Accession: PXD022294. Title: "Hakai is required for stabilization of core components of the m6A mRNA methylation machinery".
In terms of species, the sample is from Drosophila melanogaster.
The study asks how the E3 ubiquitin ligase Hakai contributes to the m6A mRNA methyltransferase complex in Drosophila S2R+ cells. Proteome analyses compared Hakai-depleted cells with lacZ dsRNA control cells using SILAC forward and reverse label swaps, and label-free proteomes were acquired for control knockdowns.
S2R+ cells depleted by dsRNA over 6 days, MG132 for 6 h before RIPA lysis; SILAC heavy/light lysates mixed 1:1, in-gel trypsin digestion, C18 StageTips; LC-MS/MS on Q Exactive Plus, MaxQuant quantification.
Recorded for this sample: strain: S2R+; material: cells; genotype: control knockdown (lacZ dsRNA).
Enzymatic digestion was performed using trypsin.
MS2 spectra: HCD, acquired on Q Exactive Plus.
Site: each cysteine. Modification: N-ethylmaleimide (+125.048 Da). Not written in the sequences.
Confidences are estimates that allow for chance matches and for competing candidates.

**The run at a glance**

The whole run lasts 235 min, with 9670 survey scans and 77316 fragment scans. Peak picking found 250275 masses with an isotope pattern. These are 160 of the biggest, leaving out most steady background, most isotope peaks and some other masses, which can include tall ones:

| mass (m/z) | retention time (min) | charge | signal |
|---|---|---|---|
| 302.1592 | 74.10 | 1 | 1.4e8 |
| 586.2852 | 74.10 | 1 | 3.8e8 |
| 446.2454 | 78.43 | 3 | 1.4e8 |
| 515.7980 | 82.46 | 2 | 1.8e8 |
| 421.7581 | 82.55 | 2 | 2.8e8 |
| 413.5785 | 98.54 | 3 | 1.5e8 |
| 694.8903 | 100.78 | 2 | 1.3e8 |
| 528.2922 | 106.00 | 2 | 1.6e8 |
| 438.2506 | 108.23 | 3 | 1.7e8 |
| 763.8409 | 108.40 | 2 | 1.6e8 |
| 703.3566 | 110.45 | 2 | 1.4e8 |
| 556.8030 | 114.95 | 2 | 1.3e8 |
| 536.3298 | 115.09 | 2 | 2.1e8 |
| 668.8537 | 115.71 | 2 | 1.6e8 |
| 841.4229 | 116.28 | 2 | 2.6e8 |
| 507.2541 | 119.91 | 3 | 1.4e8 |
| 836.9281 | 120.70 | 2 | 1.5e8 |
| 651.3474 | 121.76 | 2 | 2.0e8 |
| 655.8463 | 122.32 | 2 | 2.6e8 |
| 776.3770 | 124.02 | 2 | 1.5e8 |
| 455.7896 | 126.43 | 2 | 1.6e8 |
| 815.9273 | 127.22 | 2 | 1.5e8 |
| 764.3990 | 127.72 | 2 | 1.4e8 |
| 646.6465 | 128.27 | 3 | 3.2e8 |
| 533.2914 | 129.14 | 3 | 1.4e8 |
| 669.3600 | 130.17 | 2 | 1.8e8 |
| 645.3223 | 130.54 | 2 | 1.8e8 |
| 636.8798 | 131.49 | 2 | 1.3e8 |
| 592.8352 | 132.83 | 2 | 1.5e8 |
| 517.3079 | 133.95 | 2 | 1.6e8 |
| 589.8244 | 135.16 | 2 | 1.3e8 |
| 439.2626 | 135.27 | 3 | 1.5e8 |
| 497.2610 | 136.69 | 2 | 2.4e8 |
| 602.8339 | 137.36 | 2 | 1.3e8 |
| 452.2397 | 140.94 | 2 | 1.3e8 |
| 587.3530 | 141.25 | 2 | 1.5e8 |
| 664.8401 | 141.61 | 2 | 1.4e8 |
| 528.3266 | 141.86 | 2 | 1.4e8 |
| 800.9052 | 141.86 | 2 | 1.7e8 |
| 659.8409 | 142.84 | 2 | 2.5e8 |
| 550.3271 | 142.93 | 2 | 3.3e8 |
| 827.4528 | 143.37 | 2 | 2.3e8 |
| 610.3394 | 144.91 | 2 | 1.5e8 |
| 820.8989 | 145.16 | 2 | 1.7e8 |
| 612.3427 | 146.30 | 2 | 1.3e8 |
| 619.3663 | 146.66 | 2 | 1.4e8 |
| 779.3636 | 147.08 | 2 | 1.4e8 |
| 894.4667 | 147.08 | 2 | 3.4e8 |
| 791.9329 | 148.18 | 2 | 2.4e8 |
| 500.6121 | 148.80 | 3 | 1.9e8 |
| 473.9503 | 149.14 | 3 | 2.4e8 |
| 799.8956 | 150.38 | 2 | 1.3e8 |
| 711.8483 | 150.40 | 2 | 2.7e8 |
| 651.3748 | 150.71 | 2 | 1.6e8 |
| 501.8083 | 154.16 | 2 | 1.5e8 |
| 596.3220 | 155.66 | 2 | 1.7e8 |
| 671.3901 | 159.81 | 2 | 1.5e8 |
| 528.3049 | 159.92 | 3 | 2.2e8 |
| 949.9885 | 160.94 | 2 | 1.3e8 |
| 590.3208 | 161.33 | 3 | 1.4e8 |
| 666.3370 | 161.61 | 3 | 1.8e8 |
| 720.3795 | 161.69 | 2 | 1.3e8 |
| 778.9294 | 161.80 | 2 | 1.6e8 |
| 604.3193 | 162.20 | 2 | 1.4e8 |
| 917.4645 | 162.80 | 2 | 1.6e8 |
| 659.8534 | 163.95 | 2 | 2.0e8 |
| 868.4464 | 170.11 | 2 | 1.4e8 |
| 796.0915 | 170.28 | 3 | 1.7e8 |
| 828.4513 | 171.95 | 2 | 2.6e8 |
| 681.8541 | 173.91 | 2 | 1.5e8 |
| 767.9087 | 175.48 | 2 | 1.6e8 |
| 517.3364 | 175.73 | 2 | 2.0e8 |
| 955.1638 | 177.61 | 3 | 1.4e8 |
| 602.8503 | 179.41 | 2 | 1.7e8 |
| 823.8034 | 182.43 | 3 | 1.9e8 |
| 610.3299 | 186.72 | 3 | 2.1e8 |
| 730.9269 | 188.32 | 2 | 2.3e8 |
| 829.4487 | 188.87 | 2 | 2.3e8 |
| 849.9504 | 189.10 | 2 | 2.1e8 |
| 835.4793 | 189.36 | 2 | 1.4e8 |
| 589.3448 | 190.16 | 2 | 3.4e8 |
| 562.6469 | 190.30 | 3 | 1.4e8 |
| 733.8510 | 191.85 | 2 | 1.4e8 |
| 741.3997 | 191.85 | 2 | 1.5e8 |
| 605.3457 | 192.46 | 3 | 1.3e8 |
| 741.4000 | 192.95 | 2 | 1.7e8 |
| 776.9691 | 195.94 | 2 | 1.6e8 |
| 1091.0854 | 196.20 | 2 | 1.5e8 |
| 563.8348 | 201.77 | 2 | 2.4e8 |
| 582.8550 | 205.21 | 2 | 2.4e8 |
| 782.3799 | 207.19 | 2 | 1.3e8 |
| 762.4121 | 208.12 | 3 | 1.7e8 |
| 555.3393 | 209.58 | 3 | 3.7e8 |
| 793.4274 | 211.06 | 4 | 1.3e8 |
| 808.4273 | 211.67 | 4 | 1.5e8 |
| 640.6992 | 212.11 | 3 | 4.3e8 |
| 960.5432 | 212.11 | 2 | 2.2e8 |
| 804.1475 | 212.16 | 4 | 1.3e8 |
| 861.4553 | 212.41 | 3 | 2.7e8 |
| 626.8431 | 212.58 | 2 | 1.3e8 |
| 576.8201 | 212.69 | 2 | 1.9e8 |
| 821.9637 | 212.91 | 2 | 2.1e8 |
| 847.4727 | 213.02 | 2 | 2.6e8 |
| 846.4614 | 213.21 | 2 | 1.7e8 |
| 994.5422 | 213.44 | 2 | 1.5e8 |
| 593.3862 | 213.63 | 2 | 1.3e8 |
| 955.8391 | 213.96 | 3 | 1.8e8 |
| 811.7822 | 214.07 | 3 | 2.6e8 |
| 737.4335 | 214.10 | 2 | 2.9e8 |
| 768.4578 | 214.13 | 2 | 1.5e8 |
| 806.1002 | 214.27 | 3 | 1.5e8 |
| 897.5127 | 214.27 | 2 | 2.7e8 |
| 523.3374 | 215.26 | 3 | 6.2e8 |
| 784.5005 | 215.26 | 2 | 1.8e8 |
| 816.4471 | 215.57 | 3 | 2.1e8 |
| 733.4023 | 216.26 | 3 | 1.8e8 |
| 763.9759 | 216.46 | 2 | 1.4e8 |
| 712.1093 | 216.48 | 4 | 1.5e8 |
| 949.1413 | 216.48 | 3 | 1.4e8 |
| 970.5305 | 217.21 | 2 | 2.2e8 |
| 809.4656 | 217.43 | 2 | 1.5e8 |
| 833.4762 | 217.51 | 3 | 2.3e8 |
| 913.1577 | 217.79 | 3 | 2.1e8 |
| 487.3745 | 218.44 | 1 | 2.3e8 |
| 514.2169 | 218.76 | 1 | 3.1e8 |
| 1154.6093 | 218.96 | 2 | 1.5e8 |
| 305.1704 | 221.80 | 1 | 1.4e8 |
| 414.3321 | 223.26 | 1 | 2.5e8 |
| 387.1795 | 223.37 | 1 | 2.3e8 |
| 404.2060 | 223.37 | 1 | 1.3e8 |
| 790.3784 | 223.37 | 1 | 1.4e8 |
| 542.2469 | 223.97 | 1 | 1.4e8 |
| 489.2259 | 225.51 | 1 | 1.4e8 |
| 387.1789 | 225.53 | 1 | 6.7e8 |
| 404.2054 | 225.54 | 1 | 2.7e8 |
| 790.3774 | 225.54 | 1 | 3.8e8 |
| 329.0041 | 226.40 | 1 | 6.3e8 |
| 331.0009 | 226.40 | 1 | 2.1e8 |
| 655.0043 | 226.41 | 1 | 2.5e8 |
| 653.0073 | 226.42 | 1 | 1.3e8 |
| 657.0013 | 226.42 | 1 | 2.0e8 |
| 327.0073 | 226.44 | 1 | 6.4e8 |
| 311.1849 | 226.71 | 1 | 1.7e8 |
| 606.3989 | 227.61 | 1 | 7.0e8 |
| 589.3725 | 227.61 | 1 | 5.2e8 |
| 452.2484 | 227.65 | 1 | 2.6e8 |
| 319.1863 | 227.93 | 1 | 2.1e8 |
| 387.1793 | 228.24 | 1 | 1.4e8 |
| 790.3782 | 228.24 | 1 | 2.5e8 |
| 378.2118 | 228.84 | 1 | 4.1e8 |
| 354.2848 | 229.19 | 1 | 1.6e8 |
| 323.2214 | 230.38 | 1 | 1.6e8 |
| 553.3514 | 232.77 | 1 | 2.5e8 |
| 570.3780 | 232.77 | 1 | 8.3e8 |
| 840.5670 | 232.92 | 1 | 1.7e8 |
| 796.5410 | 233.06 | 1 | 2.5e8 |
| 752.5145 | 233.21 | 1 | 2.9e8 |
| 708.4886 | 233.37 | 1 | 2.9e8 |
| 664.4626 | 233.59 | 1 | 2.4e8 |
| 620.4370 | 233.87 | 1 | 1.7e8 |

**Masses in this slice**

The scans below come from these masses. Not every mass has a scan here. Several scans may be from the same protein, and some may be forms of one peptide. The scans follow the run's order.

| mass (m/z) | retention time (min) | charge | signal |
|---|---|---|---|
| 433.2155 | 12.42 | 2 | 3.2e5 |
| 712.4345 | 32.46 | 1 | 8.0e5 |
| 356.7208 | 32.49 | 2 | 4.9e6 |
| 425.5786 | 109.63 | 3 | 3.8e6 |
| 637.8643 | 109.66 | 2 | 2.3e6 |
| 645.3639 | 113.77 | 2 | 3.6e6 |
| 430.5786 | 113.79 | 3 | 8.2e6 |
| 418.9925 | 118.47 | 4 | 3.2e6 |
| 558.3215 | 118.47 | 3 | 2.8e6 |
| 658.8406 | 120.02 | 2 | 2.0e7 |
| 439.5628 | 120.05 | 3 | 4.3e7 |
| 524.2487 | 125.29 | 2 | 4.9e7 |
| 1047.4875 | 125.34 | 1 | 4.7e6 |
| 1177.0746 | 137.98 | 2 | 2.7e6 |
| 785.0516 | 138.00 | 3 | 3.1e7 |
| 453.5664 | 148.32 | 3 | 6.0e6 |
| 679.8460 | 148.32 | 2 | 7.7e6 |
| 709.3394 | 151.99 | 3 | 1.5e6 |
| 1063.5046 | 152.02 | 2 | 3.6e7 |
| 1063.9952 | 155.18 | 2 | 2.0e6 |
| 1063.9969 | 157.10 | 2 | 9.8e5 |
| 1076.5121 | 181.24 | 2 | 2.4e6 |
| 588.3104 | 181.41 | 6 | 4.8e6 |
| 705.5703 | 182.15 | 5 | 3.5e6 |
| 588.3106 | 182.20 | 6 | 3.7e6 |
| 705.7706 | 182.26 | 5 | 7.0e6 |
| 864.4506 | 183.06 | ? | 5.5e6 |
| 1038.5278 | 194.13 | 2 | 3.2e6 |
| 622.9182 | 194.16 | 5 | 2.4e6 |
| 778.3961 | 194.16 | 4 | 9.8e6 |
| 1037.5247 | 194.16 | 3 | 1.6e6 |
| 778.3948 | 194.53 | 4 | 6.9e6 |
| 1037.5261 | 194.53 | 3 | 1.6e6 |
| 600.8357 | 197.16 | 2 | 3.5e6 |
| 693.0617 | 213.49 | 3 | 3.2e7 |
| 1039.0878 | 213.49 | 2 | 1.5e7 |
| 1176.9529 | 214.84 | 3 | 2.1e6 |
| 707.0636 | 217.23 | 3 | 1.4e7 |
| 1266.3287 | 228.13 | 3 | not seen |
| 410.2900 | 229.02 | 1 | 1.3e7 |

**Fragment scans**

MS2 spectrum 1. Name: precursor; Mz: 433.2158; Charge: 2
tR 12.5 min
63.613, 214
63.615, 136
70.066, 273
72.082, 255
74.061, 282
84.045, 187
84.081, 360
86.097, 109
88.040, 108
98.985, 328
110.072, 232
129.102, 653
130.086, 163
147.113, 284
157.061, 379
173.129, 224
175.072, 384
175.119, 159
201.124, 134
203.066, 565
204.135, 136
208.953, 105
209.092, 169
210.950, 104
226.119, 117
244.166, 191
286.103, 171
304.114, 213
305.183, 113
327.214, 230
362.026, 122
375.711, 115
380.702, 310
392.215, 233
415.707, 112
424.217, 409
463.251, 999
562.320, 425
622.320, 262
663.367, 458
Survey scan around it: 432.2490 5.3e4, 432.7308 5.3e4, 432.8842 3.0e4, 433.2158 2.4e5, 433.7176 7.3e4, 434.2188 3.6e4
What each peak is:
72.082	imm. V
74.061	imm. T
84.081	imm. K-NH3
88.040	imm. D
129.102	y1-H2O+
130.086	y1-NH3+
147.113	y1+
173.129	internal TV-CO
175.072	a2+
201.124	internal TV
203.066	b2+
204.135	y2+
286.103	b3-H2O+
304.114	b3+
305.183	y3+
392.215	y4+
463.251	y5+
562.320	y6+
663.367	y7+
Rank 1: SDTVASTGK
Probability correct: 99%

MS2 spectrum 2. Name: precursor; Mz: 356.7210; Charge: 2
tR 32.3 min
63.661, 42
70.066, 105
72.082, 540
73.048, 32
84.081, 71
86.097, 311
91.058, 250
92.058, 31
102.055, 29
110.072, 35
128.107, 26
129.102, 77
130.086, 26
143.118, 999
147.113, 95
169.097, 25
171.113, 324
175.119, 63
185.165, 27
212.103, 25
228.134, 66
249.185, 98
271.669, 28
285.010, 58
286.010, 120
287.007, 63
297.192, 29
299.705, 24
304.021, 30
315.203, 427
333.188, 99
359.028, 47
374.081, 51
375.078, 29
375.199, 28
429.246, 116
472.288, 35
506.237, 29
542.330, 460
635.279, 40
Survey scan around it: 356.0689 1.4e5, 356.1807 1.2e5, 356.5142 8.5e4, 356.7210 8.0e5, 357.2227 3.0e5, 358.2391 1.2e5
What each peak is:
70.066	imm. P
72.082	imm. V
84.081	imm. K-NH3
86.097	imm. L/I
129.102	y1-H2O+
130.086	y1-NH3+
143.118	a2+
147.113	y1+
169.097	internal PA
171.113	b2+
212.103	internal NP
228.134	internal IN
271.669	y5++
297.192	y3-H2O+
315.203	y3+
429.246	y4+
542.330	y5+
Rank 1: AVINPAK
Probability correct: 95%

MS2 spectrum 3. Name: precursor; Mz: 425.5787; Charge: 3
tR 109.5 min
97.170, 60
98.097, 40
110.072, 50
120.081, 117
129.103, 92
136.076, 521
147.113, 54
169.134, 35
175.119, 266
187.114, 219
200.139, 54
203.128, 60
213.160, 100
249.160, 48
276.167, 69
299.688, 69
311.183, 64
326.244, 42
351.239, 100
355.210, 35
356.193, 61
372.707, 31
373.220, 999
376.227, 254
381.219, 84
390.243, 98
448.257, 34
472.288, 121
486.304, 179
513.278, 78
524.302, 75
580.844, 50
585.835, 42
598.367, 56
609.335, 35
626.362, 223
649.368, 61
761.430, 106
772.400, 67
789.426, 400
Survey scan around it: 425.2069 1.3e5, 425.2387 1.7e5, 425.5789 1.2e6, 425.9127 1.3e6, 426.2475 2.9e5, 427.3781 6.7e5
What each peak is:
136.076	imm. Y
175.119	y1+
187.114	y3++
200.139	a2+
276.167	y2+
355.210	y3-H2O+
356.193	y3-NH3+
373.220	y3+
486.304	y4+
513.278	b4+
524.302	y8++
580.844	y9++
598.367	a5+
609.335	b5-NH3+
626.362	b5+
649.368	y5+
761.430	a6+
772.400	b6-NH3+
789.426	b6+
Rank 1: NLRELYLPTR
Probability correct: 99%

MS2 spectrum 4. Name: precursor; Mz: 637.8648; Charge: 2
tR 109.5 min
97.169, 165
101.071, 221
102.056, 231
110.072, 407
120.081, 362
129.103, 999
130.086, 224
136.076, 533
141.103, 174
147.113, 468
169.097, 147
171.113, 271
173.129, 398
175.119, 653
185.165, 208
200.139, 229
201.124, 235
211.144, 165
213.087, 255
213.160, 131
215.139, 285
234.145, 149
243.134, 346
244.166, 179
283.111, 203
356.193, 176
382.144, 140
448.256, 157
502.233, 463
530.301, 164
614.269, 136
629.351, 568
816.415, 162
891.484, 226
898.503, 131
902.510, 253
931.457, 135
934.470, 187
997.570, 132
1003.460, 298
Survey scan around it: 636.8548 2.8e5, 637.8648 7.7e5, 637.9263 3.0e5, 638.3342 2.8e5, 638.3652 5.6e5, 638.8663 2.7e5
What each peak is:
102.056	imm. E
136.076	imm. Y
175.119	y1+
200.139	a2+
356.193	y3-NH3+
629.351	p-NH3++
891.484	y7+
902.510	b7+
Rank 1: NLRELYLPTR
Probability correct: 90%

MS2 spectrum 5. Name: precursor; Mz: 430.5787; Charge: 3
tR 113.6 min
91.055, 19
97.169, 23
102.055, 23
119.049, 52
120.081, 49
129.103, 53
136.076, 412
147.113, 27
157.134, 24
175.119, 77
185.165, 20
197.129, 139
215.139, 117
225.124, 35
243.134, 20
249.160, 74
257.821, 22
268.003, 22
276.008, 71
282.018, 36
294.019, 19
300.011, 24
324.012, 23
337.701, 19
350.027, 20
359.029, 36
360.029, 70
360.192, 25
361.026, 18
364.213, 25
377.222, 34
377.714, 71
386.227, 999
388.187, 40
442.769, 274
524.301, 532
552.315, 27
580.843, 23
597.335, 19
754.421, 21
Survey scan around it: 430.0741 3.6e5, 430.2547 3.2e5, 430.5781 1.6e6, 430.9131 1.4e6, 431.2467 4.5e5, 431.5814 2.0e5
What each peak is:
102.055	a1+
136.076	imm. Y
175.119	y1+
215.139	a2+
225.124	b2-H2O+
243.134	b2+
337.701	y5++
377.222	y6-H2O++
377.714	y6-NH3++
386.227	y6++
388.187	b3-H2O+
442.769	y7++
524.301	y8++
580.843	y9++
597.335	internal PTRIE
754.421	y6-NH3+
Rank 1: ELYLPTRIER
Probability correct: 99%

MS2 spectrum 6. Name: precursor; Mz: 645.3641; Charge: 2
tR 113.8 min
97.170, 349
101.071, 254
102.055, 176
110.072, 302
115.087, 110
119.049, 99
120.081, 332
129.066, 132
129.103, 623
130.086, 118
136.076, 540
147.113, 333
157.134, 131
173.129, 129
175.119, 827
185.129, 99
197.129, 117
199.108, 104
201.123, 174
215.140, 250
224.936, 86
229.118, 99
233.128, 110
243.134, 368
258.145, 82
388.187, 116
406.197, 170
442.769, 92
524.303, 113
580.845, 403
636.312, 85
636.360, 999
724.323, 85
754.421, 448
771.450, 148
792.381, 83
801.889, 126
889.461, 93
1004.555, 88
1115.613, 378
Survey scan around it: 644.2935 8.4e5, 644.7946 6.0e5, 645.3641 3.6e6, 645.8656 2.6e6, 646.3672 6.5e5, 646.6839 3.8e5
Same neutral mass as scan 5, in a different charge state and at about the same time. Recurring here: scan 5's b2+, y1+, y7++, y8++ and y9++.
What each peak is:
102.055	a1+
136.076	imm. Y
175.119	y1+
199.108	internal PT
215.140	a2+
243.134	b2+
388.187	b3-H2O+
406.197	b3+
442.769	y7++
524.303	y8++
580.845	y9++
636.360	p-H2O++
754.421	y6-NH3+
771.450	y6+
1115.613	b9+
Rank 1: ELYLPTRIER
Probability correct: 99%

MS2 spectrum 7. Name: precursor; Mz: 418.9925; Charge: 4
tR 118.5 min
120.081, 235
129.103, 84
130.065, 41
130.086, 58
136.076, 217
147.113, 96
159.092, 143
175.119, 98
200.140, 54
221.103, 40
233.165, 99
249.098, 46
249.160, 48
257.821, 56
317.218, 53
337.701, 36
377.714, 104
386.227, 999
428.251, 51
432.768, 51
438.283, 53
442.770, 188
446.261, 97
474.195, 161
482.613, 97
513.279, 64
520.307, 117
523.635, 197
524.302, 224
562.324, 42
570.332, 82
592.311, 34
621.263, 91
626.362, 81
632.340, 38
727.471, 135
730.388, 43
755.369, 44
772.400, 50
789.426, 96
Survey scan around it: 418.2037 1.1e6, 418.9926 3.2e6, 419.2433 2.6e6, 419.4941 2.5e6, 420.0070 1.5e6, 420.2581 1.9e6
Compared with scan 5, the neutral mass is about 383.23 Da heavier. The peaks in common include scan 5's y1+, y5++, y6++, y7++ and y8++. Moved by the same mass: scan 5's b2+ to 626.362 (b5+ here).
What each peak is:
136.076	imm. Y
175.119	y1+
200.140	a2+
257.821	y6+++
337.701	y5++
377.714	y6-NH3++
386.227	y6++
442.770	y7++
482.613	y11+++
513.279	b4+
520.307	y12+++
524.302	y8++
626.362	b5+
772.400	b6-NH3+
789.426	b6+
Rank 1: NLRELYLPTRIER
Probability correct: 99%

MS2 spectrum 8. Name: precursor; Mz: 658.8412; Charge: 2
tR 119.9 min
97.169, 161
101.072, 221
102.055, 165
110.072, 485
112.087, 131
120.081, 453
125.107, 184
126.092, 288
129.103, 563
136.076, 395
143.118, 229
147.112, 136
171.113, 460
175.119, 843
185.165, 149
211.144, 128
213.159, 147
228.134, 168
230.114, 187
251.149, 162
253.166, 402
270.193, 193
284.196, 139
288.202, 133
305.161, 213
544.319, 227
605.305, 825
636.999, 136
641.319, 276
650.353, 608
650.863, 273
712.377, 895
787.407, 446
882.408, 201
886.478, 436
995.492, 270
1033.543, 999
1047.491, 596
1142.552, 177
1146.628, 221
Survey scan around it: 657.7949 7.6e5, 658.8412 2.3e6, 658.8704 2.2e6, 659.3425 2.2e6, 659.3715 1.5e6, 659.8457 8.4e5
What each peak is:
112.087	imm. R-NH3
120.081	imm. F
136.076	imm. Y
143.118	internal GI-CO
171.113	internal GI
175.119	y1+
228.134	internal GGI
253.166	b2-NH3+
270.193	b2+
305.161	y2-NH3+
605.305	b5+
712.377	y6+
882.408	b8+
995.492	b9+
1047.491	y9+
Rank 1: LRGYDYGGIFR
Probability correct: 99%

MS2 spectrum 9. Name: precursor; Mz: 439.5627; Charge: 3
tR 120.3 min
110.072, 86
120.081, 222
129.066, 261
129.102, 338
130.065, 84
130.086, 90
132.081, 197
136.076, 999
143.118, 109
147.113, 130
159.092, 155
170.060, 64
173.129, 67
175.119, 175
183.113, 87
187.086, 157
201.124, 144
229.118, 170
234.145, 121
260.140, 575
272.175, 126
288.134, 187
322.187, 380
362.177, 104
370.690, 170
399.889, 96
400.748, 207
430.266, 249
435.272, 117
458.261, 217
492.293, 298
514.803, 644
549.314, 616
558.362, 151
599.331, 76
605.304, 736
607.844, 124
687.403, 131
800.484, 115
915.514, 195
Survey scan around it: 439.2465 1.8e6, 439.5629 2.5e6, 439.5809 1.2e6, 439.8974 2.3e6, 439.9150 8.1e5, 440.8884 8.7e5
What each peak is:
120.081	imm. F
136.076	imm. Y
175.119	y1+
322.187	y2+
435.272	y3+
492.293	y4+
549.314	y5+
605.304	b5+
Rank 1: LRGYDYGGIFR
Probability correct: 99%
Another precursor seems to contribute: TWLDLEKPVSK (3+), giving y1+ 147.113, y2+ 234.145, b2+ 288.134, y4+ 430.266, y5+ 558.362, y6+ 687.403, y7+ 800.484, y8+ 915.514

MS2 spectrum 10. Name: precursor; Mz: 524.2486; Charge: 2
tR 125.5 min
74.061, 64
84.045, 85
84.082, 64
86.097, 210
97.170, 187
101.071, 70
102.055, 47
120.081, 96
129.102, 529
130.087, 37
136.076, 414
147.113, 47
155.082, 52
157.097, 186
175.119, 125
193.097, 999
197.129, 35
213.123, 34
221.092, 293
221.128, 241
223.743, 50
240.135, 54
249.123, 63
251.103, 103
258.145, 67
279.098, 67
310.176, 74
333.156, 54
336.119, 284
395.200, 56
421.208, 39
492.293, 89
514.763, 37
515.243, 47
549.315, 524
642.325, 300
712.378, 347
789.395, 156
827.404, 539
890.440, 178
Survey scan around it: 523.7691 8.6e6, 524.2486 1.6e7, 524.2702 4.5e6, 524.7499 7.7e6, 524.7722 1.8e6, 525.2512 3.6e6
Compared with scan 9, this peptide measures about 269.18 Da lighter. Recurring here: that scan's y1+, y4+ and y5+. Moved by the same mass: that scan's b5+ to 336.119 (b3+ here).
What each peak is:
86.097	imm. L/I
120.081	imm. F
136.076	imm. Y
175.119	y1+
193.097	a2+
221.092	b2+
251.103	internal YD-CO
279.098	internal YD
336.119	b3+
492.293	y4+
515.243	p-H2O++
549.315	y5+
712.378	y6+
827.404	y7+
Rank 1: GYDYGGIFR
Probability correct: 99%

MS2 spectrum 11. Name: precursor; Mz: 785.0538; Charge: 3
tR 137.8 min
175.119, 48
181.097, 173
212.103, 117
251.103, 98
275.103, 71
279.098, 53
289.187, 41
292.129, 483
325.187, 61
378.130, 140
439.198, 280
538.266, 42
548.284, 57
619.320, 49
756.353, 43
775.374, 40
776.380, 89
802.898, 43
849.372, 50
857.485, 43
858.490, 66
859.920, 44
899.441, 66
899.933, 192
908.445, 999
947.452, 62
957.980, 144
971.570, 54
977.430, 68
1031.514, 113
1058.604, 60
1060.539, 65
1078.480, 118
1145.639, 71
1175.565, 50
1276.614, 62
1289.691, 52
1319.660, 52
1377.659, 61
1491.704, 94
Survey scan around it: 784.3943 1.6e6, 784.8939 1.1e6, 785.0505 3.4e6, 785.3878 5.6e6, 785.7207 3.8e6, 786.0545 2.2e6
What each peak is:
175.119	y1+
212.103	internal PN
275.103	b2-NH3+
292.129	b2+
325.187	internal PNI
439.198	b3+
538.266	b4+
802.898	y14++
859.920	y15++
899.441	y16-H2O++
899.933	y16-NH3++
908.445	y16++
947.452	y8+
957.980	y17++
1031.514	y18++
1060.539	y9+
1175.565	y10+
1276.614	y11+
1377.659	y12+
1491.704	y13+
Rank 1: YQFVPNINTTDLNENSEKAR
Probability correct: 99%

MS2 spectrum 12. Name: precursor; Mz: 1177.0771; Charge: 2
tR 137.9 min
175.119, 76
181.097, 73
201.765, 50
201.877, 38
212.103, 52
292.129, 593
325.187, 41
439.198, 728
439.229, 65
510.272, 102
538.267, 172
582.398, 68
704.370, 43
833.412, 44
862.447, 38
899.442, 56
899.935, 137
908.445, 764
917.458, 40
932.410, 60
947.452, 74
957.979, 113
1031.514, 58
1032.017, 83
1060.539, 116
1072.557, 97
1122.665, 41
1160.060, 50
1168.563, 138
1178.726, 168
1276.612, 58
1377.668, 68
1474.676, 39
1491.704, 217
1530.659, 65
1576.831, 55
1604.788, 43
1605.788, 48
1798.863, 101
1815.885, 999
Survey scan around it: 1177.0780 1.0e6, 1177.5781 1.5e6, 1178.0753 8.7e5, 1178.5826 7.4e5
Same neutral mass as scan 11, in a different charge state and at about the same time. Recurring here: scan 11's y8+, y9+, y11+, y12+, y13+, y16++, y17++ and y18++.
What each peak is:
175.119	y1+
212.103	internal PN
292.129	b2+
325.187	internal PNI
439.198	b3+
439.229	internal PNIN
510.272	a4+
538.267	b4+
704.370	y6+
833.412	y7+
862.447	b7+
899.442	y16-H2O++
899.935	y16-NH3++
908.445	y16++
947.452	y8+
957.979	y17++
1031.514	y18++
1032.017	y18++ iso1
1060.539	y9+
1168.563	p-NH3++
1276.612	y11+
1377.668	y12+
1474.676	y13-NH3+
1491.704	y13+
1604.788	y14+
1605.788	y14+ iso1
1798.863	y16-NH3+
1815.885	y16+
Rank 1: YQFVPNINTTDLNENSEKAR
Probability correct: 99%

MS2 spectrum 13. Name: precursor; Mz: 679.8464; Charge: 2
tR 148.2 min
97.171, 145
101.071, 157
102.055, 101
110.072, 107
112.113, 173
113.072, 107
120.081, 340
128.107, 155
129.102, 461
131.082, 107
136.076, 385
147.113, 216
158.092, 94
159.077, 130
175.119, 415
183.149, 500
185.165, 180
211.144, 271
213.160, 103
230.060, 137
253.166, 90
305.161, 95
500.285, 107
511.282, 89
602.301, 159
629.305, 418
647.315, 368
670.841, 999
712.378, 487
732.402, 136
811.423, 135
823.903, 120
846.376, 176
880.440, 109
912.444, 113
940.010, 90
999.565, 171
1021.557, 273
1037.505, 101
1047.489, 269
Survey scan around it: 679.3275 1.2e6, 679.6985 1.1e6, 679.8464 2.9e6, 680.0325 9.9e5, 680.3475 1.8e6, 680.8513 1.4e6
Relative to scan 8, this peptide measures about 42.01 Da heavier. Recurring here: scan 8's y1+, y6+ and y9+. Shifted by that mass: that scan's b5+ to 647.315, b9+ to 1037.505.
What each peak is:
120.081	imm. F
128.107	a1+
136.076	imm. Y
158.092	y1-NH3+
175.119	y1+
305.161	y2-NH3+
602.301	y10++
629.305	b5-H2O+
647.315	b5+
670.841	p-H2O++
712.378	y6+
1037.505	b9+
1047.489	y9+
Rank 1: [+42.0106]-LRGYDYGGIFR
Probability correct: 80%

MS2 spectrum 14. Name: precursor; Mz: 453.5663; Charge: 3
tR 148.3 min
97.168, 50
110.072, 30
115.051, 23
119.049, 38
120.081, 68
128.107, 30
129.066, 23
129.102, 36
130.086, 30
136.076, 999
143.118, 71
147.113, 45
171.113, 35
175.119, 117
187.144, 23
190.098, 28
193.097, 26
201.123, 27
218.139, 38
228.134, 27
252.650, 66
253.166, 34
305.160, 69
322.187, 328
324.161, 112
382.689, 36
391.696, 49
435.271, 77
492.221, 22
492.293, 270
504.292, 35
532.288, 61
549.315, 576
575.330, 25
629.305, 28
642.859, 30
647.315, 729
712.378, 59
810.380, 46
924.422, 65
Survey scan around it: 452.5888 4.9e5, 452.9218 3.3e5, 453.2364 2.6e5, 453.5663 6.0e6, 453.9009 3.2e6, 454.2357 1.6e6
Against scan 8, the neutral mass is about 42.01 Da heavier. The peaks in common include that scan's y1+ and y6+. Shifted by that mass: that scan's b5+ to 647.315, b8+ to 924.422.
What each peak is:
115.051	internal GG
120.081	imm. F
128.107	a1+
136.076	imm. Y
143.118	internal GI-CO
171.113	internal GI
175.119	y1+
218.139	y3++
228.134	internal GGI
305.160	y2-NH3+
322.187	y2+
324.161	b5++
435.271	y3+
492.221	internal RGYD
492.293	y4+
504.292	a4+
532.288	b4+
549.315	y5+
629.305	b5-H2O+
647.315	b5+
712.378	y6+
810.380	b6+
924.422	b8+
Rank 1: [+42.0106]-LRGYDYGGIFR
Probability correct: 60%

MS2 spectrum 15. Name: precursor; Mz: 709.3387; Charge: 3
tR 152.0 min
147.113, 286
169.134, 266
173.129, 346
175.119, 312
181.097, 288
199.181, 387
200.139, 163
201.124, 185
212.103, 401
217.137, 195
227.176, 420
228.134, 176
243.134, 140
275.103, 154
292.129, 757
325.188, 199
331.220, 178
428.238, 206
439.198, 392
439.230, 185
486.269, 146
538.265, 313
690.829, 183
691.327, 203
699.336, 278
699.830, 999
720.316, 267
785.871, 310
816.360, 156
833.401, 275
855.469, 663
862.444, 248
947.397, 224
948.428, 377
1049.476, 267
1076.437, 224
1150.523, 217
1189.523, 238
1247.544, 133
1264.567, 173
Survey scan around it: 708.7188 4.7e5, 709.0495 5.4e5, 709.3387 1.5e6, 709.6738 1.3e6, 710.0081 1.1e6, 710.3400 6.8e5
Against scan 11, this peptide measures about 227.15 Da lighter. Shared peaks include scan 11's b2+, b3+ and b4+. Shifted by that mass: scan 11's y8+ to 720.316 (y6+ here), y9+ to 833.401 (y7+ here), y10+ to 948.428 (y8+ here), y11+ to 1049.476 (y9+ here), y12+ to 1150.523 (y10+ here).
What each peak is:
147.113	y1+
275.103	b2-NH3+
292.129	b2+
325.188	internal PNI
439.198	b3+
439.230	internal PNIN
538.265	b4+
720.316	y6+
785.871	y14-H2O++
833.401	y7+
862.444	b7+
948.428	y8+
1049.476	y9+
1150.523	y10+
1247.544	y11-NH3+
1264.567	y11+
Rank 1: YQFVPNINTTDLNENSEK
Probability correct: 99%
Another precursor seems to contribute: LLIEMTENCPK (2+), giving b2+ 227.176, y6+ 816.360, y7+ 947.397, y8+ 1076.437, y9+ 1189.523

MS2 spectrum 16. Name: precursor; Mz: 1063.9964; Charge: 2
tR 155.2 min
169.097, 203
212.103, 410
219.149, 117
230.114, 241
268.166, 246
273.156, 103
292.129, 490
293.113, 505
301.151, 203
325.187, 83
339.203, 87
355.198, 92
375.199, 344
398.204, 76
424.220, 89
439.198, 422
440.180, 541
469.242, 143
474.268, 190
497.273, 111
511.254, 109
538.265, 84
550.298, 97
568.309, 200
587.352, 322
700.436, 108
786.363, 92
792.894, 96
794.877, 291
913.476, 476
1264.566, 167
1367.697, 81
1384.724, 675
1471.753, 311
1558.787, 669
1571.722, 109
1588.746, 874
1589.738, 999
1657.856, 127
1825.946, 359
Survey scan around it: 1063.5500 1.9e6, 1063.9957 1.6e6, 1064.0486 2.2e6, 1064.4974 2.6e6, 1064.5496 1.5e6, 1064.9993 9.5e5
What each peak is:
293.113	b2+
325.187	internal PNI
440.180	b3+
786.363	y14-NH3++
794.877	y14++
1264.566	y11+
1571.722	y14-NH3+
1588.746	y14+
1589.738	y14+ iso1
Rank 1: YQ[+0.9840]FVPNINTTDLNENSEK
Probability correct: 35%
Competing matches: YQFVPNINTTDLNENSEK isolated at M+1 - 20%
Deamidation and a 13C precursor both add about 1 Da.

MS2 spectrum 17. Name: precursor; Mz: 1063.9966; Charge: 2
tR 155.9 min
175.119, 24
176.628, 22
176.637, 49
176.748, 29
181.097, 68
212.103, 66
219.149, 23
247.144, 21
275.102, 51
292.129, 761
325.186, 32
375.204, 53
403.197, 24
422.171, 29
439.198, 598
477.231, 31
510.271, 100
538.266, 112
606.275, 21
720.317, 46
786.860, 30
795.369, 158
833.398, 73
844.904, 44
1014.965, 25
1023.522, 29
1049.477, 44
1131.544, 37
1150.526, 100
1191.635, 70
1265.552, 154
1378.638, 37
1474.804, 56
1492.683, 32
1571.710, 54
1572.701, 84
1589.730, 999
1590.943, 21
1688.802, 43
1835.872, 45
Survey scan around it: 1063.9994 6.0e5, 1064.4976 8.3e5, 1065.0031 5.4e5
Against scan 15, the neutral mass is about 0.98 Da heavier. The peaks in common include scan 15's b2+, b3+, b4+, y6+, y7+, y9+ and y10+. Moved by the same mass: scan 15's y11+ to 1265.552.
What each peak is:
212.103	internal PN
219.149	internal FV-CO
247.144	internal FV
275.102	b2-NH3+
292.129	b2+
325.186	internal PNI
375.204	internal QFV
422.171	b3-NH3+
439.198	b3+
477.231	y4+
510.271	a4+
538.266	b4+
606.275	y5+
720.317	y6+
786.860	y14-NH3++
795.369	y14++
833.398	y7+
844.904	y15++
1049.477	y9+
1150.526	y10+
1265.552	y11+
1378.638	y12+
1492.683	y13+
1571.710	y14-H2O+
1572.701	y14-NH3+
1589.730	y14+
1688.802	y15+
1835.872	y16+
Rank 1: YQFVPNIN[+0.9840]TTDLNENSEK
Probability correct: 99%

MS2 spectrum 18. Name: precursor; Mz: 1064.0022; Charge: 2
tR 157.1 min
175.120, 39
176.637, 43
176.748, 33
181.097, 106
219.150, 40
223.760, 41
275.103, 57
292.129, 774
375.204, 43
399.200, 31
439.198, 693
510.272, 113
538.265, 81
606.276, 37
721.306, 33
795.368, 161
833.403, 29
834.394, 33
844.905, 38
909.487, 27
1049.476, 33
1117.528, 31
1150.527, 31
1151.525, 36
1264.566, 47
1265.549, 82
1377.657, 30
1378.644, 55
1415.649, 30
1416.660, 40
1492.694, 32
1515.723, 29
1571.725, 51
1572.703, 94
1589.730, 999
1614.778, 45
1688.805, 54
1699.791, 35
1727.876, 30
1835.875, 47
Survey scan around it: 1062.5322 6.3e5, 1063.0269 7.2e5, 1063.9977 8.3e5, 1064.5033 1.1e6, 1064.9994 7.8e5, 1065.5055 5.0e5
What each peak is:
275.103	b2-NH3+
292.129	b2+
375.204	internal QFV
439.198	b3+
510.272	a4+
538.265	b4+
606.276	y5+
795.368	y14++
833.403	y7+
844.905	y15++
1049.476	y9+
1150.527	y10+
1151.525	y10+ iso1
1264.566	y11+
1377.657	y12+
1492.694	y13+
1571.725	y14-H2O+
1572.703	y14-NH3+
1589.730	y14+
1688.805	y15+
1835.875	y16+
Rank 1: YQFVPN[+0.9840]INTTDLNENSEK
Probability correct: 45%
Competing matches: YQFVPNIN[+0.9840]TTDLNENSEK - 45%
These differ only in where the modification sits.

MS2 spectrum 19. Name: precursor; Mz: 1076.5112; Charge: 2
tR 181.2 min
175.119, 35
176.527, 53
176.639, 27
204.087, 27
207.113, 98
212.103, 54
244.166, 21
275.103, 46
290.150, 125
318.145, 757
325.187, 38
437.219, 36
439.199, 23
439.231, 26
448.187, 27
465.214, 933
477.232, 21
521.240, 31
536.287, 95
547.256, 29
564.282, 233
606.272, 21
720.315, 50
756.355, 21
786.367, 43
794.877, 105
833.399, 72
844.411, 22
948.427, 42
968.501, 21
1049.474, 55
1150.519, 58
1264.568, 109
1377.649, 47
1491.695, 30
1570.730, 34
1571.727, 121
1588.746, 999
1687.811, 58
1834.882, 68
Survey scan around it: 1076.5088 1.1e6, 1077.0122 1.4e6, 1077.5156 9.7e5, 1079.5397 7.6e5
Compared with scan 15, the neutral mass is about 26.01 Da heavier. Recurring here: that scan's y6+, y7+, y8+, y9+, y10+ and y11+. Moved by the same mass: that scan's b2+ to 318.145, b3+ to 465.214, b4+ to 564.282.
What each peak is:
212.103	internal PN
290.150	a2+
318.145	b2+
325.187	internal PNI
437.219	a3+
439.231	internal PNIN
448.187	b3-NH3+
465.214	b3+
477.232	y4+
536.287	a4+
547.256	b4-NH3+
564.282	b4+
606.272	y5+
720.315	y6+
786.367	y14-NH3++
794.877	y14++
833.399	y7+
844.411	y15++
948.427	y8+
1049.474	y9+
1150.519	y10+
1264.568	y11+
1377.649	y12+
1491.695	y13+
1570.730	y14-H2O+
1571.727	y14-NH3+
1588.746	y14+
1687.811	y15+
1834.882	y16+
Rank 1: [+26.0157]-YQFVPNINTTDLNENSEK
Probability correct: 80%

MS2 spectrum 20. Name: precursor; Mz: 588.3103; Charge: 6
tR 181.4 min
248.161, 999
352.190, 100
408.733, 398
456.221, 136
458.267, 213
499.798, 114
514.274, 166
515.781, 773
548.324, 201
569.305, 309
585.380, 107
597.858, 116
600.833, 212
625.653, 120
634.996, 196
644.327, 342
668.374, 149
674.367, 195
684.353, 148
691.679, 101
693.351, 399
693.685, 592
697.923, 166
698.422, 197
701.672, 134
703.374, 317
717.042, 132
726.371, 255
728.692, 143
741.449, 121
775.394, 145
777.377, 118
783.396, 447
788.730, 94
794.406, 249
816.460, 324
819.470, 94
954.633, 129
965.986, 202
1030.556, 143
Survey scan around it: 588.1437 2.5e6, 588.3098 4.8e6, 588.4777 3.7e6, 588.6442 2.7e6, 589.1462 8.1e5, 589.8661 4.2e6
What each peak is:
248.161	y2+
352.190	y6++
408.733	y7++
456.221	internal SRPD
458.267	y8++
499.798	b9++
515.781	y9++
548.324	b10++
597.858	b11++
600.833	y11++
644.327	b16+++
674.367	y12++
691.679	y17+++
693.351	b17+++
693.685	b17+++ iso1
703.374	y6+
726.371	b18+++
741.449	b7+
775.394	b19+++
777.377	y19+++
794.406	b20+++
816.460	y7+
965.986	b16++
1030.556	y9+
Rank 1: VVSKDVLKEPVEQNCHFVFGIDVLSRPDTK isolated at M+1
Probability correct: 98%

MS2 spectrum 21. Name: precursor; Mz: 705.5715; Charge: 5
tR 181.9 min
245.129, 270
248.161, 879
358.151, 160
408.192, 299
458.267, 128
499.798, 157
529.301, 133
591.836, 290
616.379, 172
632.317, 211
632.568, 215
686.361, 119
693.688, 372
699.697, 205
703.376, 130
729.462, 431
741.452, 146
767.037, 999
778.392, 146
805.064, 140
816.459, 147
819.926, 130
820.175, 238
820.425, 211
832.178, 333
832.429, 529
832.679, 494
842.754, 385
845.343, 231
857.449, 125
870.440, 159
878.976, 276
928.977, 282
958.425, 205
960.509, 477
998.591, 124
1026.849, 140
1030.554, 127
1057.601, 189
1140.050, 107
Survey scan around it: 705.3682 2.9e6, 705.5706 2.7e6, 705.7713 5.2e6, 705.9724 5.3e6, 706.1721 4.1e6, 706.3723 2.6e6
What each peak is:
248.161	y2+
458.267	y8++
499.798	b9++
529.301	b5+
703.376	y6+
741.452	b7+
816.459	y7+
842.754	y21+++
857.449	y15-NH3++
870.440	b22+++
998.591	b9+
1030.554	y9+
Rank 1: VVSKDVLKEPVEQNCHFVFGIDVLSRPDTK
Probability correct: 90%
Another precursor seems to contribute: GHYTEGAELVDNVLDVVRK (3+), giving b3+ 358.151, y5+ 616.379, y6+ 729.462, b8+ 845.343, b9+ 958.425, y9+ 1057.601

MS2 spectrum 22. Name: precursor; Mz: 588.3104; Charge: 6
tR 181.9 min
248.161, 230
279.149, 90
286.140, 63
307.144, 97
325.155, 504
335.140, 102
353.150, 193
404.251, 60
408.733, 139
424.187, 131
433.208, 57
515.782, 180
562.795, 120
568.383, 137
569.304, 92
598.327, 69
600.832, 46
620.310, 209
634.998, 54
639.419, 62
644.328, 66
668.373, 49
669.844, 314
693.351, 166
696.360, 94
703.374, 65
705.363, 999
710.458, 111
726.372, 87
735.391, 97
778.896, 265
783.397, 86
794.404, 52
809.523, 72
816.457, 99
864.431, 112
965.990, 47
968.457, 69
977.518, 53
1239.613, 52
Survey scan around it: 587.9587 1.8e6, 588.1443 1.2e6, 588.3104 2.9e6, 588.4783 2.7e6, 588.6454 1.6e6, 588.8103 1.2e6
What each peak is:
248.161	y2+
286.140	internal GID
408.733	y7++
433.208	internal FGID
515.782	y9++
598.327	y5-H2O+
600.832	y11++
644.328	b16+++
693.351	b17+++
703.374	y6+
726.372	b18+++
794.404	b20+++
816.457	y7+
965.990	b16++
Rank 1: VVSKDVLKEPVEQNCHFVFGIDVLSRPDTK isolated at M+1
Probability correct: 90%

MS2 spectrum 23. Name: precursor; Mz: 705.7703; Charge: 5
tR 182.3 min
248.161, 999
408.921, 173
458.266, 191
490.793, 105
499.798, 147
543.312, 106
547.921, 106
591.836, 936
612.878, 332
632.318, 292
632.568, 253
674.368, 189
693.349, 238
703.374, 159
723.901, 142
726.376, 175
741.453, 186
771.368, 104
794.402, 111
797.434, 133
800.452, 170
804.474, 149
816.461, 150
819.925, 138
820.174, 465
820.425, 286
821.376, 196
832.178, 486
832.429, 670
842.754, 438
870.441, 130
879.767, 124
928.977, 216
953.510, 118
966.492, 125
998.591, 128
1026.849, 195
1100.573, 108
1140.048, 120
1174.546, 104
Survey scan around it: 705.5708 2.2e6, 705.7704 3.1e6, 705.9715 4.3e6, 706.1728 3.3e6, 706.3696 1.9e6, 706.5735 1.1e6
What each peak is:
248.161	y2+
458.266	y8++
490.793	b9-H2O++
499.798	b9++
674.368	y12++
693.349	b17+++
703.374	y6+
723.901	y13++
726.376	b18+++
741.453	b7+
794.402	b20+++
797.434	y14++
816.461	y7+
842.754	y21+++
870.441	b22+++
998.591	b9+
Rank 1: VVSKDVLKEPVEQNCHFVFGIDVLSRPDTK isolated at M+1
Probability correct: 75%
Competing matches: VVSKDVLKEPVEQN[+0.9840]CHFVFGIDVLSRPDTK - 10%
Deamidation and a 13C precursor both add about 1 Da.

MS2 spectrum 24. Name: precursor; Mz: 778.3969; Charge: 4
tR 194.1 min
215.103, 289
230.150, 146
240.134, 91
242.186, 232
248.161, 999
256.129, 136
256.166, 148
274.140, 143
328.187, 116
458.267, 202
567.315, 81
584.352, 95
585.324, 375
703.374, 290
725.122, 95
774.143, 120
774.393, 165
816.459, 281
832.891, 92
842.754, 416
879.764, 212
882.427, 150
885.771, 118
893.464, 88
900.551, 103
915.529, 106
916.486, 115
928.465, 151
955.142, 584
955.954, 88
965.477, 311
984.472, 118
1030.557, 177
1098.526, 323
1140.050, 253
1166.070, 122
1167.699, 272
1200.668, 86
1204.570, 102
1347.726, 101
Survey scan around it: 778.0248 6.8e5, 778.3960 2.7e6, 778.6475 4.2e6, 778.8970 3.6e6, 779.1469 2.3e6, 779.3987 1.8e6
Against scan 21, this peptide measures about 413.26 Da lighter. The peaks in common include scan 21's y2+, y6+, y7+, y8++, y9+ and y21+++. Moved by the same mass: scan 21's b7+ to 328.187 (b3+ here), b9+ to 585.324 (b5+ here).
What each peak is:
215.103	b2+
230.150	y2-H2O+
242.186	internal LK
248.161	y2+
328.187	b3+
458.267	y8++
567.315	b5-H2O+
585.324	b5+
703.374	y6+
774.143	p-NH3++++
774.393	p-NH3++++ iso1
816.459	y7+
832.891	b13++
842.754	y21+++
882.427	b14++
885.771	y22+++
893.464	b8-NH3+
915.529	y8+
928.465	y23+++
955.142	b24+++
955.954	b15++
984.472	b16++
1030.557	y9+
1098.526	b18++
1200.668	y11+
1347.726	y12+
Rank 1: DVLKEPVEQNCHFVFGIDVLSRPDTK
Probability correct: 99%

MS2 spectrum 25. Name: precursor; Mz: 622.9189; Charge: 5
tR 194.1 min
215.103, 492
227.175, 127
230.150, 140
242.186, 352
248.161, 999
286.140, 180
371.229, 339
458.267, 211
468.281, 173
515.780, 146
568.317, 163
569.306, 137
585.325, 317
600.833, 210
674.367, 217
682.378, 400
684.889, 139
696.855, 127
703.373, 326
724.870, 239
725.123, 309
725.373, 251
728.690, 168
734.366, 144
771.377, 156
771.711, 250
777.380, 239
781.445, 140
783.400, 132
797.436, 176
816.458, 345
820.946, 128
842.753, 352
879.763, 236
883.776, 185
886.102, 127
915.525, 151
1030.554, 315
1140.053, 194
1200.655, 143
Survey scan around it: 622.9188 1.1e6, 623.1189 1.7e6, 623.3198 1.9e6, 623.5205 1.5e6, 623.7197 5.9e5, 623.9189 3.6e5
The same neutral mass as scan 24, in a different charge state and at about the same time. Recurring here: scan 24's y2+, y6+, y7+, y8+, y8++, y9+, y11+ and y21+++.
What each peak is:
215.103	b2+
230.150	y2-H2O+
242.186	internal LK
248.161	y2+
286.140	internal GID
371.229	internal LKE
458.267	y8++
468.281	internal LKEP
515.780	y9++
585.325	b5+
600.833	y11++
674.367	y12++
682.378	b6+
703.373	y6+
734.366	y18+++
777.380	y19+++
781.445	b7+
797.436	y14++
816.458	y7+
842.753	y21+++
915.525	y8+
1030.554	y9+
1200.655	y11+
Rank 1: DVLKEPVEQNCHFVFGIDVLSRPDTK
Probability correct: 99%

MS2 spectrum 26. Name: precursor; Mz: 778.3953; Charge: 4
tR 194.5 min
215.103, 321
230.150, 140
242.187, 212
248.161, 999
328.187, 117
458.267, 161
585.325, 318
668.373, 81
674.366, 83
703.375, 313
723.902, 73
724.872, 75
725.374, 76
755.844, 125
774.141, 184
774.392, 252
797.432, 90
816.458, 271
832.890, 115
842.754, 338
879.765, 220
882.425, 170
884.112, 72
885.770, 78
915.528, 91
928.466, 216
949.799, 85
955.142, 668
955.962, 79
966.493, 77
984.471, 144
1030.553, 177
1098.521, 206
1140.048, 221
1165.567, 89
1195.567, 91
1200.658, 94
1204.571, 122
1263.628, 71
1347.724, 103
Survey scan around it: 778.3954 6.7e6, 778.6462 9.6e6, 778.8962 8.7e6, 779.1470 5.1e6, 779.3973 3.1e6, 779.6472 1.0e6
The same neutral mass as scan 25, in a different charge state and at about the same time. Shared peaks include scan 25's y7+, y8+, y8++, y9+, y11+, y12++, y14++ and y21+++.
What each peak is:
215.103	b2+
230.150	y2-H2O+
242.187	internal LK
248.161	y2+
328.187	b3+
458.267	y8++
585.325	b5+
674.366	y12++
703.375	y6+
723.902	y13++
724.872	y24++++
774.141	p-NH3++++
774.392	p-NH3++++ iso1
797.432	y14++
816.458	y7+
832.890	b13++
842.754	y21+++
882.425	b14++
885.770	y22+++
915.528	y8+
928.466	y23+++
955.142	b24+++
955.962	b15++
984.471	b16++
1030.553	y9+
1098.521	b18++
1165.567	y19++
1200.658	y11+
1263.628	y21++
1347.724	y12+
Rank 1: DVLKEPVEQNCHFVFGIDVLSRPDTK
Probability correct: 99%

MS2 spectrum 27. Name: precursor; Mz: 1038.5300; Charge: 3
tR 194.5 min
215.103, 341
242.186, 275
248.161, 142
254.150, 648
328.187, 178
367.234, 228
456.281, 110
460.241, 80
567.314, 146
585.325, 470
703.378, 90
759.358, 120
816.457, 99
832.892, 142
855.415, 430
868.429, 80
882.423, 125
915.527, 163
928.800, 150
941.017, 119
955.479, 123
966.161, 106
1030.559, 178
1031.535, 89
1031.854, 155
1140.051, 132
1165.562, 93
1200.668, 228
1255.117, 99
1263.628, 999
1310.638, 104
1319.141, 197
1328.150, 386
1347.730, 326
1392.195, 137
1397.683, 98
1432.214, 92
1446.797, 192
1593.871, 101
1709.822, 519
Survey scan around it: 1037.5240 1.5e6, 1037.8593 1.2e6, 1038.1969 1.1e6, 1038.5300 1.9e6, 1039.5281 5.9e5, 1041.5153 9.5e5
What each peak is:
215.103	b2+
242.186	internal LK
248.161	y2+
328.187	b3+
456.281	b4+
460.241	y4+
567.314	b5-H2O+
585.325	b5+
703.378	y6+
759.358	b12++
816.457	y7+
832.892	b13++
882.423	b14++
915.527	y8+
966.161	y24+++
1030.559	y9+
1031.854	p-NH3+++
1165.562	y19++
1200.668	y11+
1255.117	y21-NH3++
1263.628	y21++
1319.141	y22-H2O++
1328.150	y22++
1347.730	y12+
1392.195	y23++
1432.214	b24++
1446.797	y13+
1593.871	y14+
Rank 1: DVLKEPVEQNCHFVFGIDVLSRPDTK isolated at M+3
Probability correct: 99%

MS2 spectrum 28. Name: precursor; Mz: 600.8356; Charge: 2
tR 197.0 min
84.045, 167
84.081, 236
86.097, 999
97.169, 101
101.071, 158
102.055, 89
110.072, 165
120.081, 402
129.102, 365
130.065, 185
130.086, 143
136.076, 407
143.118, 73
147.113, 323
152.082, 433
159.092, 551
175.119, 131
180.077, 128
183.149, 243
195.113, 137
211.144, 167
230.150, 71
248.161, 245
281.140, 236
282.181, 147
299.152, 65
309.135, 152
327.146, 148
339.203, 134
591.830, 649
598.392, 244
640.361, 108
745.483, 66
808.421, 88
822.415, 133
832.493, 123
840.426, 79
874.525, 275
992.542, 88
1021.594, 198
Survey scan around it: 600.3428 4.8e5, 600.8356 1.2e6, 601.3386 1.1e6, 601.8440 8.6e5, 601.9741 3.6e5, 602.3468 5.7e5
What each peak is:
84.045	imm. E-H2O
84.081	imm. K-NH3
86.097	imm. L/I
102.055	imm. E
110.072	imm. H
120.081	imm. F
129.102	y1-H2O+
130.086	y1-NH3+
147.113	y1+
152.082	a1+
180.077	b1+
230.150	y2-H2O+
248.161	y2+
299.152	a2+
309.135	b2-H2O+
327.146	b2+
591.830	p-H2O++
745.483	y7+
822.415	b7-H2O+
840.426	b7+
874.525	y8+
1021.594	y9+
Rank 1: [+42.0106]-HFELLSALTK
Probability correct: 85%

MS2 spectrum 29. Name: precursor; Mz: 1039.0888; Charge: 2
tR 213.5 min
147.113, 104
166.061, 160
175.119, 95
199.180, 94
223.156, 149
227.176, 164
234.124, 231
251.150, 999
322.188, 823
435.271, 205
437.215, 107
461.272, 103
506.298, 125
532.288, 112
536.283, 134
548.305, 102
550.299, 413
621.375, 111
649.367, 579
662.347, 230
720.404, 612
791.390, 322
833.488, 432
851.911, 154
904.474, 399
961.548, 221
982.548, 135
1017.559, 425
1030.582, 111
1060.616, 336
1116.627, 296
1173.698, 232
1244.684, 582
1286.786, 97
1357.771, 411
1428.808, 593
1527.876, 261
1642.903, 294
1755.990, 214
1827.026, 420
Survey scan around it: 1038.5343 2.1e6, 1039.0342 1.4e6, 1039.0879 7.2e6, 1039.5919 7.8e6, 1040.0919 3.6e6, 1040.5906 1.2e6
What each peak is:
147.113	y1+
199.180	internal II-CO
223.156	a2+
227.176	internal II
251.150	b2+
322.188	b3+
435.271	b4+
437.215	internal HALD
461.272	y5+
532.288	b5-H2O+
548.305	y6+
550.299	b5+
621.375	a6+
649.367	b6+
662.347	y7+
720.404	b7+
791.390	y8+
833.488	b8+
904.474	y9+
961.548	b9+
982.548	y19++
1017.559	y10+
1030.582	p-NH3++
1060.616	b10+
1116.627	y11+
1173.698	b11+
1244.684	y12+
1286.786	b12+
1357.771	y13+
1428.808	y14+
1527.876	y15+
1642.903	y16+
1755.990	y17+
1827.026	y18+
Rank 1: LHALDVAIQVIIENSSGAVK
Probability correct: 99%

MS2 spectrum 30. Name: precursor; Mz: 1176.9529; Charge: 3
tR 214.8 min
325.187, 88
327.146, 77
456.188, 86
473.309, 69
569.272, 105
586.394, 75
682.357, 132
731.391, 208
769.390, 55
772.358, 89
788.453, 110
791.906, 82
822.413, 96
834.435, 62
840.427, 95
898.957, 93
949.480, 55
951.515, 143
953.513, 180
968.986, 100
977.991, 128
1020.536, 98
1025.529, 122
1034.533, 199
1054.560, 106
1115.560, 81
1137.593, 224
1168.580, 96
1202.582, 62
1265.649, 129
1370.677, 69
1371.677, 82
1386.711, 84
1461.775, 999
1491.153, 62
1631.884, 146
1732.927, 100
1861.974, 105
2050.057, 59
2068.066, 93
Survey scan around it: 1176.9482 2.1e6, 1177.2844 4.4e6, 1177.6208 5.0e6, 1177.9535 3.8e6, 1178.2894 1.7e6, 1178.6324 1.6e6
What each peak is:
325.187	internal PVQ
327.146	b2+
456.188	b3+
473.309	y4+
569.272	b4+
586.394	y5+
682.357	b5+
731.391	y12++
769.390	b6+
788.453	y7+
822.413	b7-H2O+
834.435	b14++
840.427	b7+
898.957	b15++
949.480	b16++
951.515	y8+
953.513	b8+
968.986	b17-H2O++
977.991	b17++
1025.529	b18-H2O++
1034.533	b18++
1054.560	b9+
1137.593	y9+
1265.649	y10+
1461.775	y12+
1631.884	y14+
1732.927	y15+
1861.974	y16+
2050.057	b18-H2O+
2068.066	b18+
Rank 1: [+42.0106]-HFELLSALTKEEQVETGLPVQWYSDINVIK
Probability correct: 85%

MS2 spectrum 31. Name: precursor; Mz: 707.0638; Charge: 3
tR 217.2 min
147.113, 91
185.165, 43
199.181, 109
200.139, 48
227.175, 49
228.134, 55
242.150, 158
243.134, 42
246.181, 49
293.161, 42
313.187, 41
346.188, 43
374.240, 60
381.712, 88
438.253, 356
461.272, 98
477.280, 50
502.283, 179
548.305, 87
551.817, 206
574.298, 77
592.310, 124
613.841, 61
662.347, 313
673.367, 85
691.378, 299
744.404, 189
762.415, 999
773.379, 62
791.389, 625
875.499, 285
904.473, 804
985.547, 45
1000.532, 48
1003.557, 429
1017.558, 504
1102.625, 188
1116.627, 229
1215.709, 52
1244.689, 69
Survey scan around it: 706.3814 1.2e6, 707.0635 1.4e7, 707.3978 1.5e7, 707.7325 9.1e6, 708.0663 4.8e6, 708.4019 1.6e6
Compared with scan 29, this peptide measures about 42.01 Da heavier. Shared peaks include that scan's y5+, y6+, y7+, y8+, y9+, y10+, y11+ and y12+. Shifted by that mass: that scan's b2+ to 293.161, b4+ to 477.280, b5+ to 592.310, b6+ to 691.378, b7+ to 762.415.
What each peak is:
147.113	y1+
199.181	internal II-CO
200.139	internal QV-CO
227.175	internal II
228.134	internal QV
242.150	internal IQ
243.134	internal IE
246.181	y2+
293.161	b2+
313.187	internal AIQ
374.240	y4+
381.712	b7++
438.253	b8++
461.272	y5+
477.280	b4+
502.283	b9++
548.305	y6+
551.817	b10++
574.298	b5-H2O+
592.310	b5+
613.841	y12-H2O++
662.347	y7+
673.367	b6-H2O+
691.378	b6+
744.404	b7-H2O+
762.415	b7+
773.379	y8-H2O+
791.389	y8+
875.499	b8+
904.473	y9+
985.547	b9-H2O+
1000.532	y10-NH3+
1003.557	b9+
1017.558	y10+
1102.625	b10+
1116.627	y11+
1215.709	b11+
1244.689	y12+
Rank 1: [+42.0106]-LHALDVAIQVIIENSSGAVK
Probability correct: 80%

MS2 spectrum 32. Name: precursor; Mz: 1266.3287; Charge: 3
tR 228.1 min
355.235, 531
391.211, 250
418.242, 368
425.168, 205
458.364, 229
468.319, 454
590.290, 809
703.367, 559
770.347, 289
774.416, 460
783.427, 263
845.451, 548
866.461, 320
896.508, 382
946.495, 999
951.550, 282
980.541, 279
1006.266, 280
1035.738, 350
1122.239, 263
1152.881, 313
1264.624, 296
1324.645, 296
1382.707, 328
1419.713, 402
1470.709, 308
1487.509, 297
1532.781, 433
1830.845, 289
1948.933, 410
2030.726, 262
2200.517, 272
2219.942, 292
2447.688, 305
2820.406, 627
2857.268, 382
What each peak is:
355.235	b3+
418.242	y4+
468.319	b4+
590.290	y6+
703.367	y7+
774.416	y8+
845.451	y9+
896.508	b8+
946.495	y10+
1830.845	y18-NH3+
1948.933	y19+
Rank 1: LLQIIEGEPVLTGDVAVVTSNNNEETITAALGDSGVR isolated at M+2
Probability correct: 90%

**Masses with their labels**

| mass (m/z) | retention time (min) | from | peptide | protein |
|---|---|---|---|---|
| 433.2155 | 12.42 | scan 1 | SDTVASTGK | FASN1 |
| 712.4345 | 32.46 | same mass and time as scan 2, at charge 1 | AVINPAK | FASN1 |
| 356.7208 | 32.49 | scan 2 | AVINPAK | FASN1 |
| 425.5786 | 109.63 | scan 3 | NLRELYLPTR | FASN1 |
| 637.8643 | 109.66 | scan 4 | NLRELYLPTR | FASN1 |
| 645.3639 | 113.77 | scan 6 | ELYLPTRIER | FASN1 |
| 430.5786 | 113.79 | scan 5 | ELYLPTRIER | FASN1 |
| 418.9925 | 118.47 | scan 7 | NLRELYLPTRIER | FASN1 |
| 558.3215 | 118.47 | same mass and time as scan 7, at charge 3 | NLRELYLPTRIER | FASN1 |
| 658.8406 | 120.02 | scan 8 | LRGYDYGGIFR | FASN1 |
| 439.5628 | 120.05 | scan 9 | LRGYDYGGIFR | FASN1 |
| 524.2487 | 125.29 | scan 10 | GYDYGGIFR | FASN1 |
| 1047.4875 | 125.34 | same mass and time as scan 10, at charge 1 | GYDYGGIFR | FASN1 |
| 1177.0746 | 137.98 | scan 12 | YQFVPNINTTDLNENSEKAR | FASN1 |
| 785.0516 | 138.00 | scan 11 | YQFVPNINTTDLNENSEKAR | FASN1 |
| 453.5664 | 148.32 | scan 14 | [+42.0106]-LRGYDYGGIFR (uncertain) | FASN1, if the peptide is right |
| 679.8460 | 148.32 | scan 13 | [+42.0106]-LRGYDYGGIFR (uncertain) | FASN1, if the peptide is right |
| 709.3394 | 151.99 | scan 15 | YQFVPNINTTDLNENSEK | FASN1 |
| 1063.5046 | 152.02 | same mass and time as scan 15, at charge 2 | YQFVPNINTTDLNENSEK | FASN1 |
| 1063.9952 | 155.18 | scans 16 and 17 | YQFVPNIN[+0.9840]TTDLNENSEK | FASN1 |
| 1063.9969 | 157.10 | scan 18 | YQFVPN[+0.9840]INTTDLNENSEK (site uncertain) | FASN1 |
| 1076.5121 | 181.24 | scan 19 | [+26.0157]-YQFVPNINTTDLNENSEK (uncertain) | FASN1, if the peptide is right |
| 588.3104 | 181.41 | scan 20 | VVSKDVLKEPVEQNCHFVFGIDVLSRPDTK isolated at M+1 | FASN1 |
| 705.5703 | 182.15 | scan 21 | VVSKDVLKEPVEQNCHFVFGIDVLSRPDTK | FASN1 |
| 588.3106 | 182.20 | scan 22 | VVSKDVLKEPVEQNCHFVFGIDVLSRPDTK isolated at M+1 | FASN1 |
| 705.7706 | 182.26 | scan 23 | VVSKDVLKEPVEQNCHFVFGIDVLSRPDTK isolated at M+1 (uncertain) | FASN1 |
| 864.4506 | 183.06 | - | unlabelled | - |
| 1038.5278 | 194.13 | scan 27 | DVLKEPVEQNCHFVFGIDVLSRPDTK isolated at M+3 | FASN1 |
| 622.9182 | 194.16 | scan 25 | DVLKEPVEQNCHFVFGIDVLSRPDTK | FASN1 |
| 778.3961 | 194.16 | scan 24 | DVLKEPVEQNCHFVFGIDVLSRPDTK | FASN1 |
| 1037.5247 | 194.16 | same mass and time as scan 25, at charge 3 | DVLKEPVEQNCHFVFGIDVLSRPDTK | FASN1 |
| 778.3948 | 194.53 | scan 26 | DVLKEPVEQNCHFVFGIDVLSRPDTK | FASN1 |
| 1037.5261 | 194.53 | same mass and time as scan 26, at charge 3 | DVLKEPVEQNCHFVFGIDVLSRPDTK | FASN1 |
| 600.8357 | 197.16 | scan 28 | [+42.0106]-HFELLSALTK | FASN1 |
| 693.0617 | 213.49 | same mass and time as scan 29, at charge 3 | LHALDVAIQVIIENSSGAVK | FASN1 |
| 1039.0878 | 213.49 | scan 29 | LHALDVAIQVIIENSSGAVK | FASN1 |
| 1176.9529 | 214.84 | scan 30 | [+42.0106]-HFELLSALTKEEQVETGLPVQWYSDINVIK | FASN1 |
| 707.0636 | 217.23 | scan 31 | [+42.0106]-LHALDVAIQVIIENSSGAVK (uncertain) | FASN1, if the peptide is right |
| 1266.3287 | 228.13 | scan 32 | LLQIIEGEPVLTGDVAVVTSNNNEETITAALGDSGVR isolated at M+2 | FASN1 |
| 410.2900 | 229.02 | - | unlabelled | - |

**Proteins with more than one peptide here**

- Scans 1, 2, 3, 4, 5, 6, 7, 8, 9, 10, 11, 12, 15, 17, 18, 20, 21, 22, 23, 24, 25, 26, 27, 28, 29, 30 and 32: 15 peptides of Fatty acid synthase (FASN1, B7Z001). These scans cover residues 1129-1139, 1144-1152, 1175-1224, 1253-1292 and 1312-1378 of its 2540 residues. Scans 13, 14, 16, 19 and 31 may belong here too.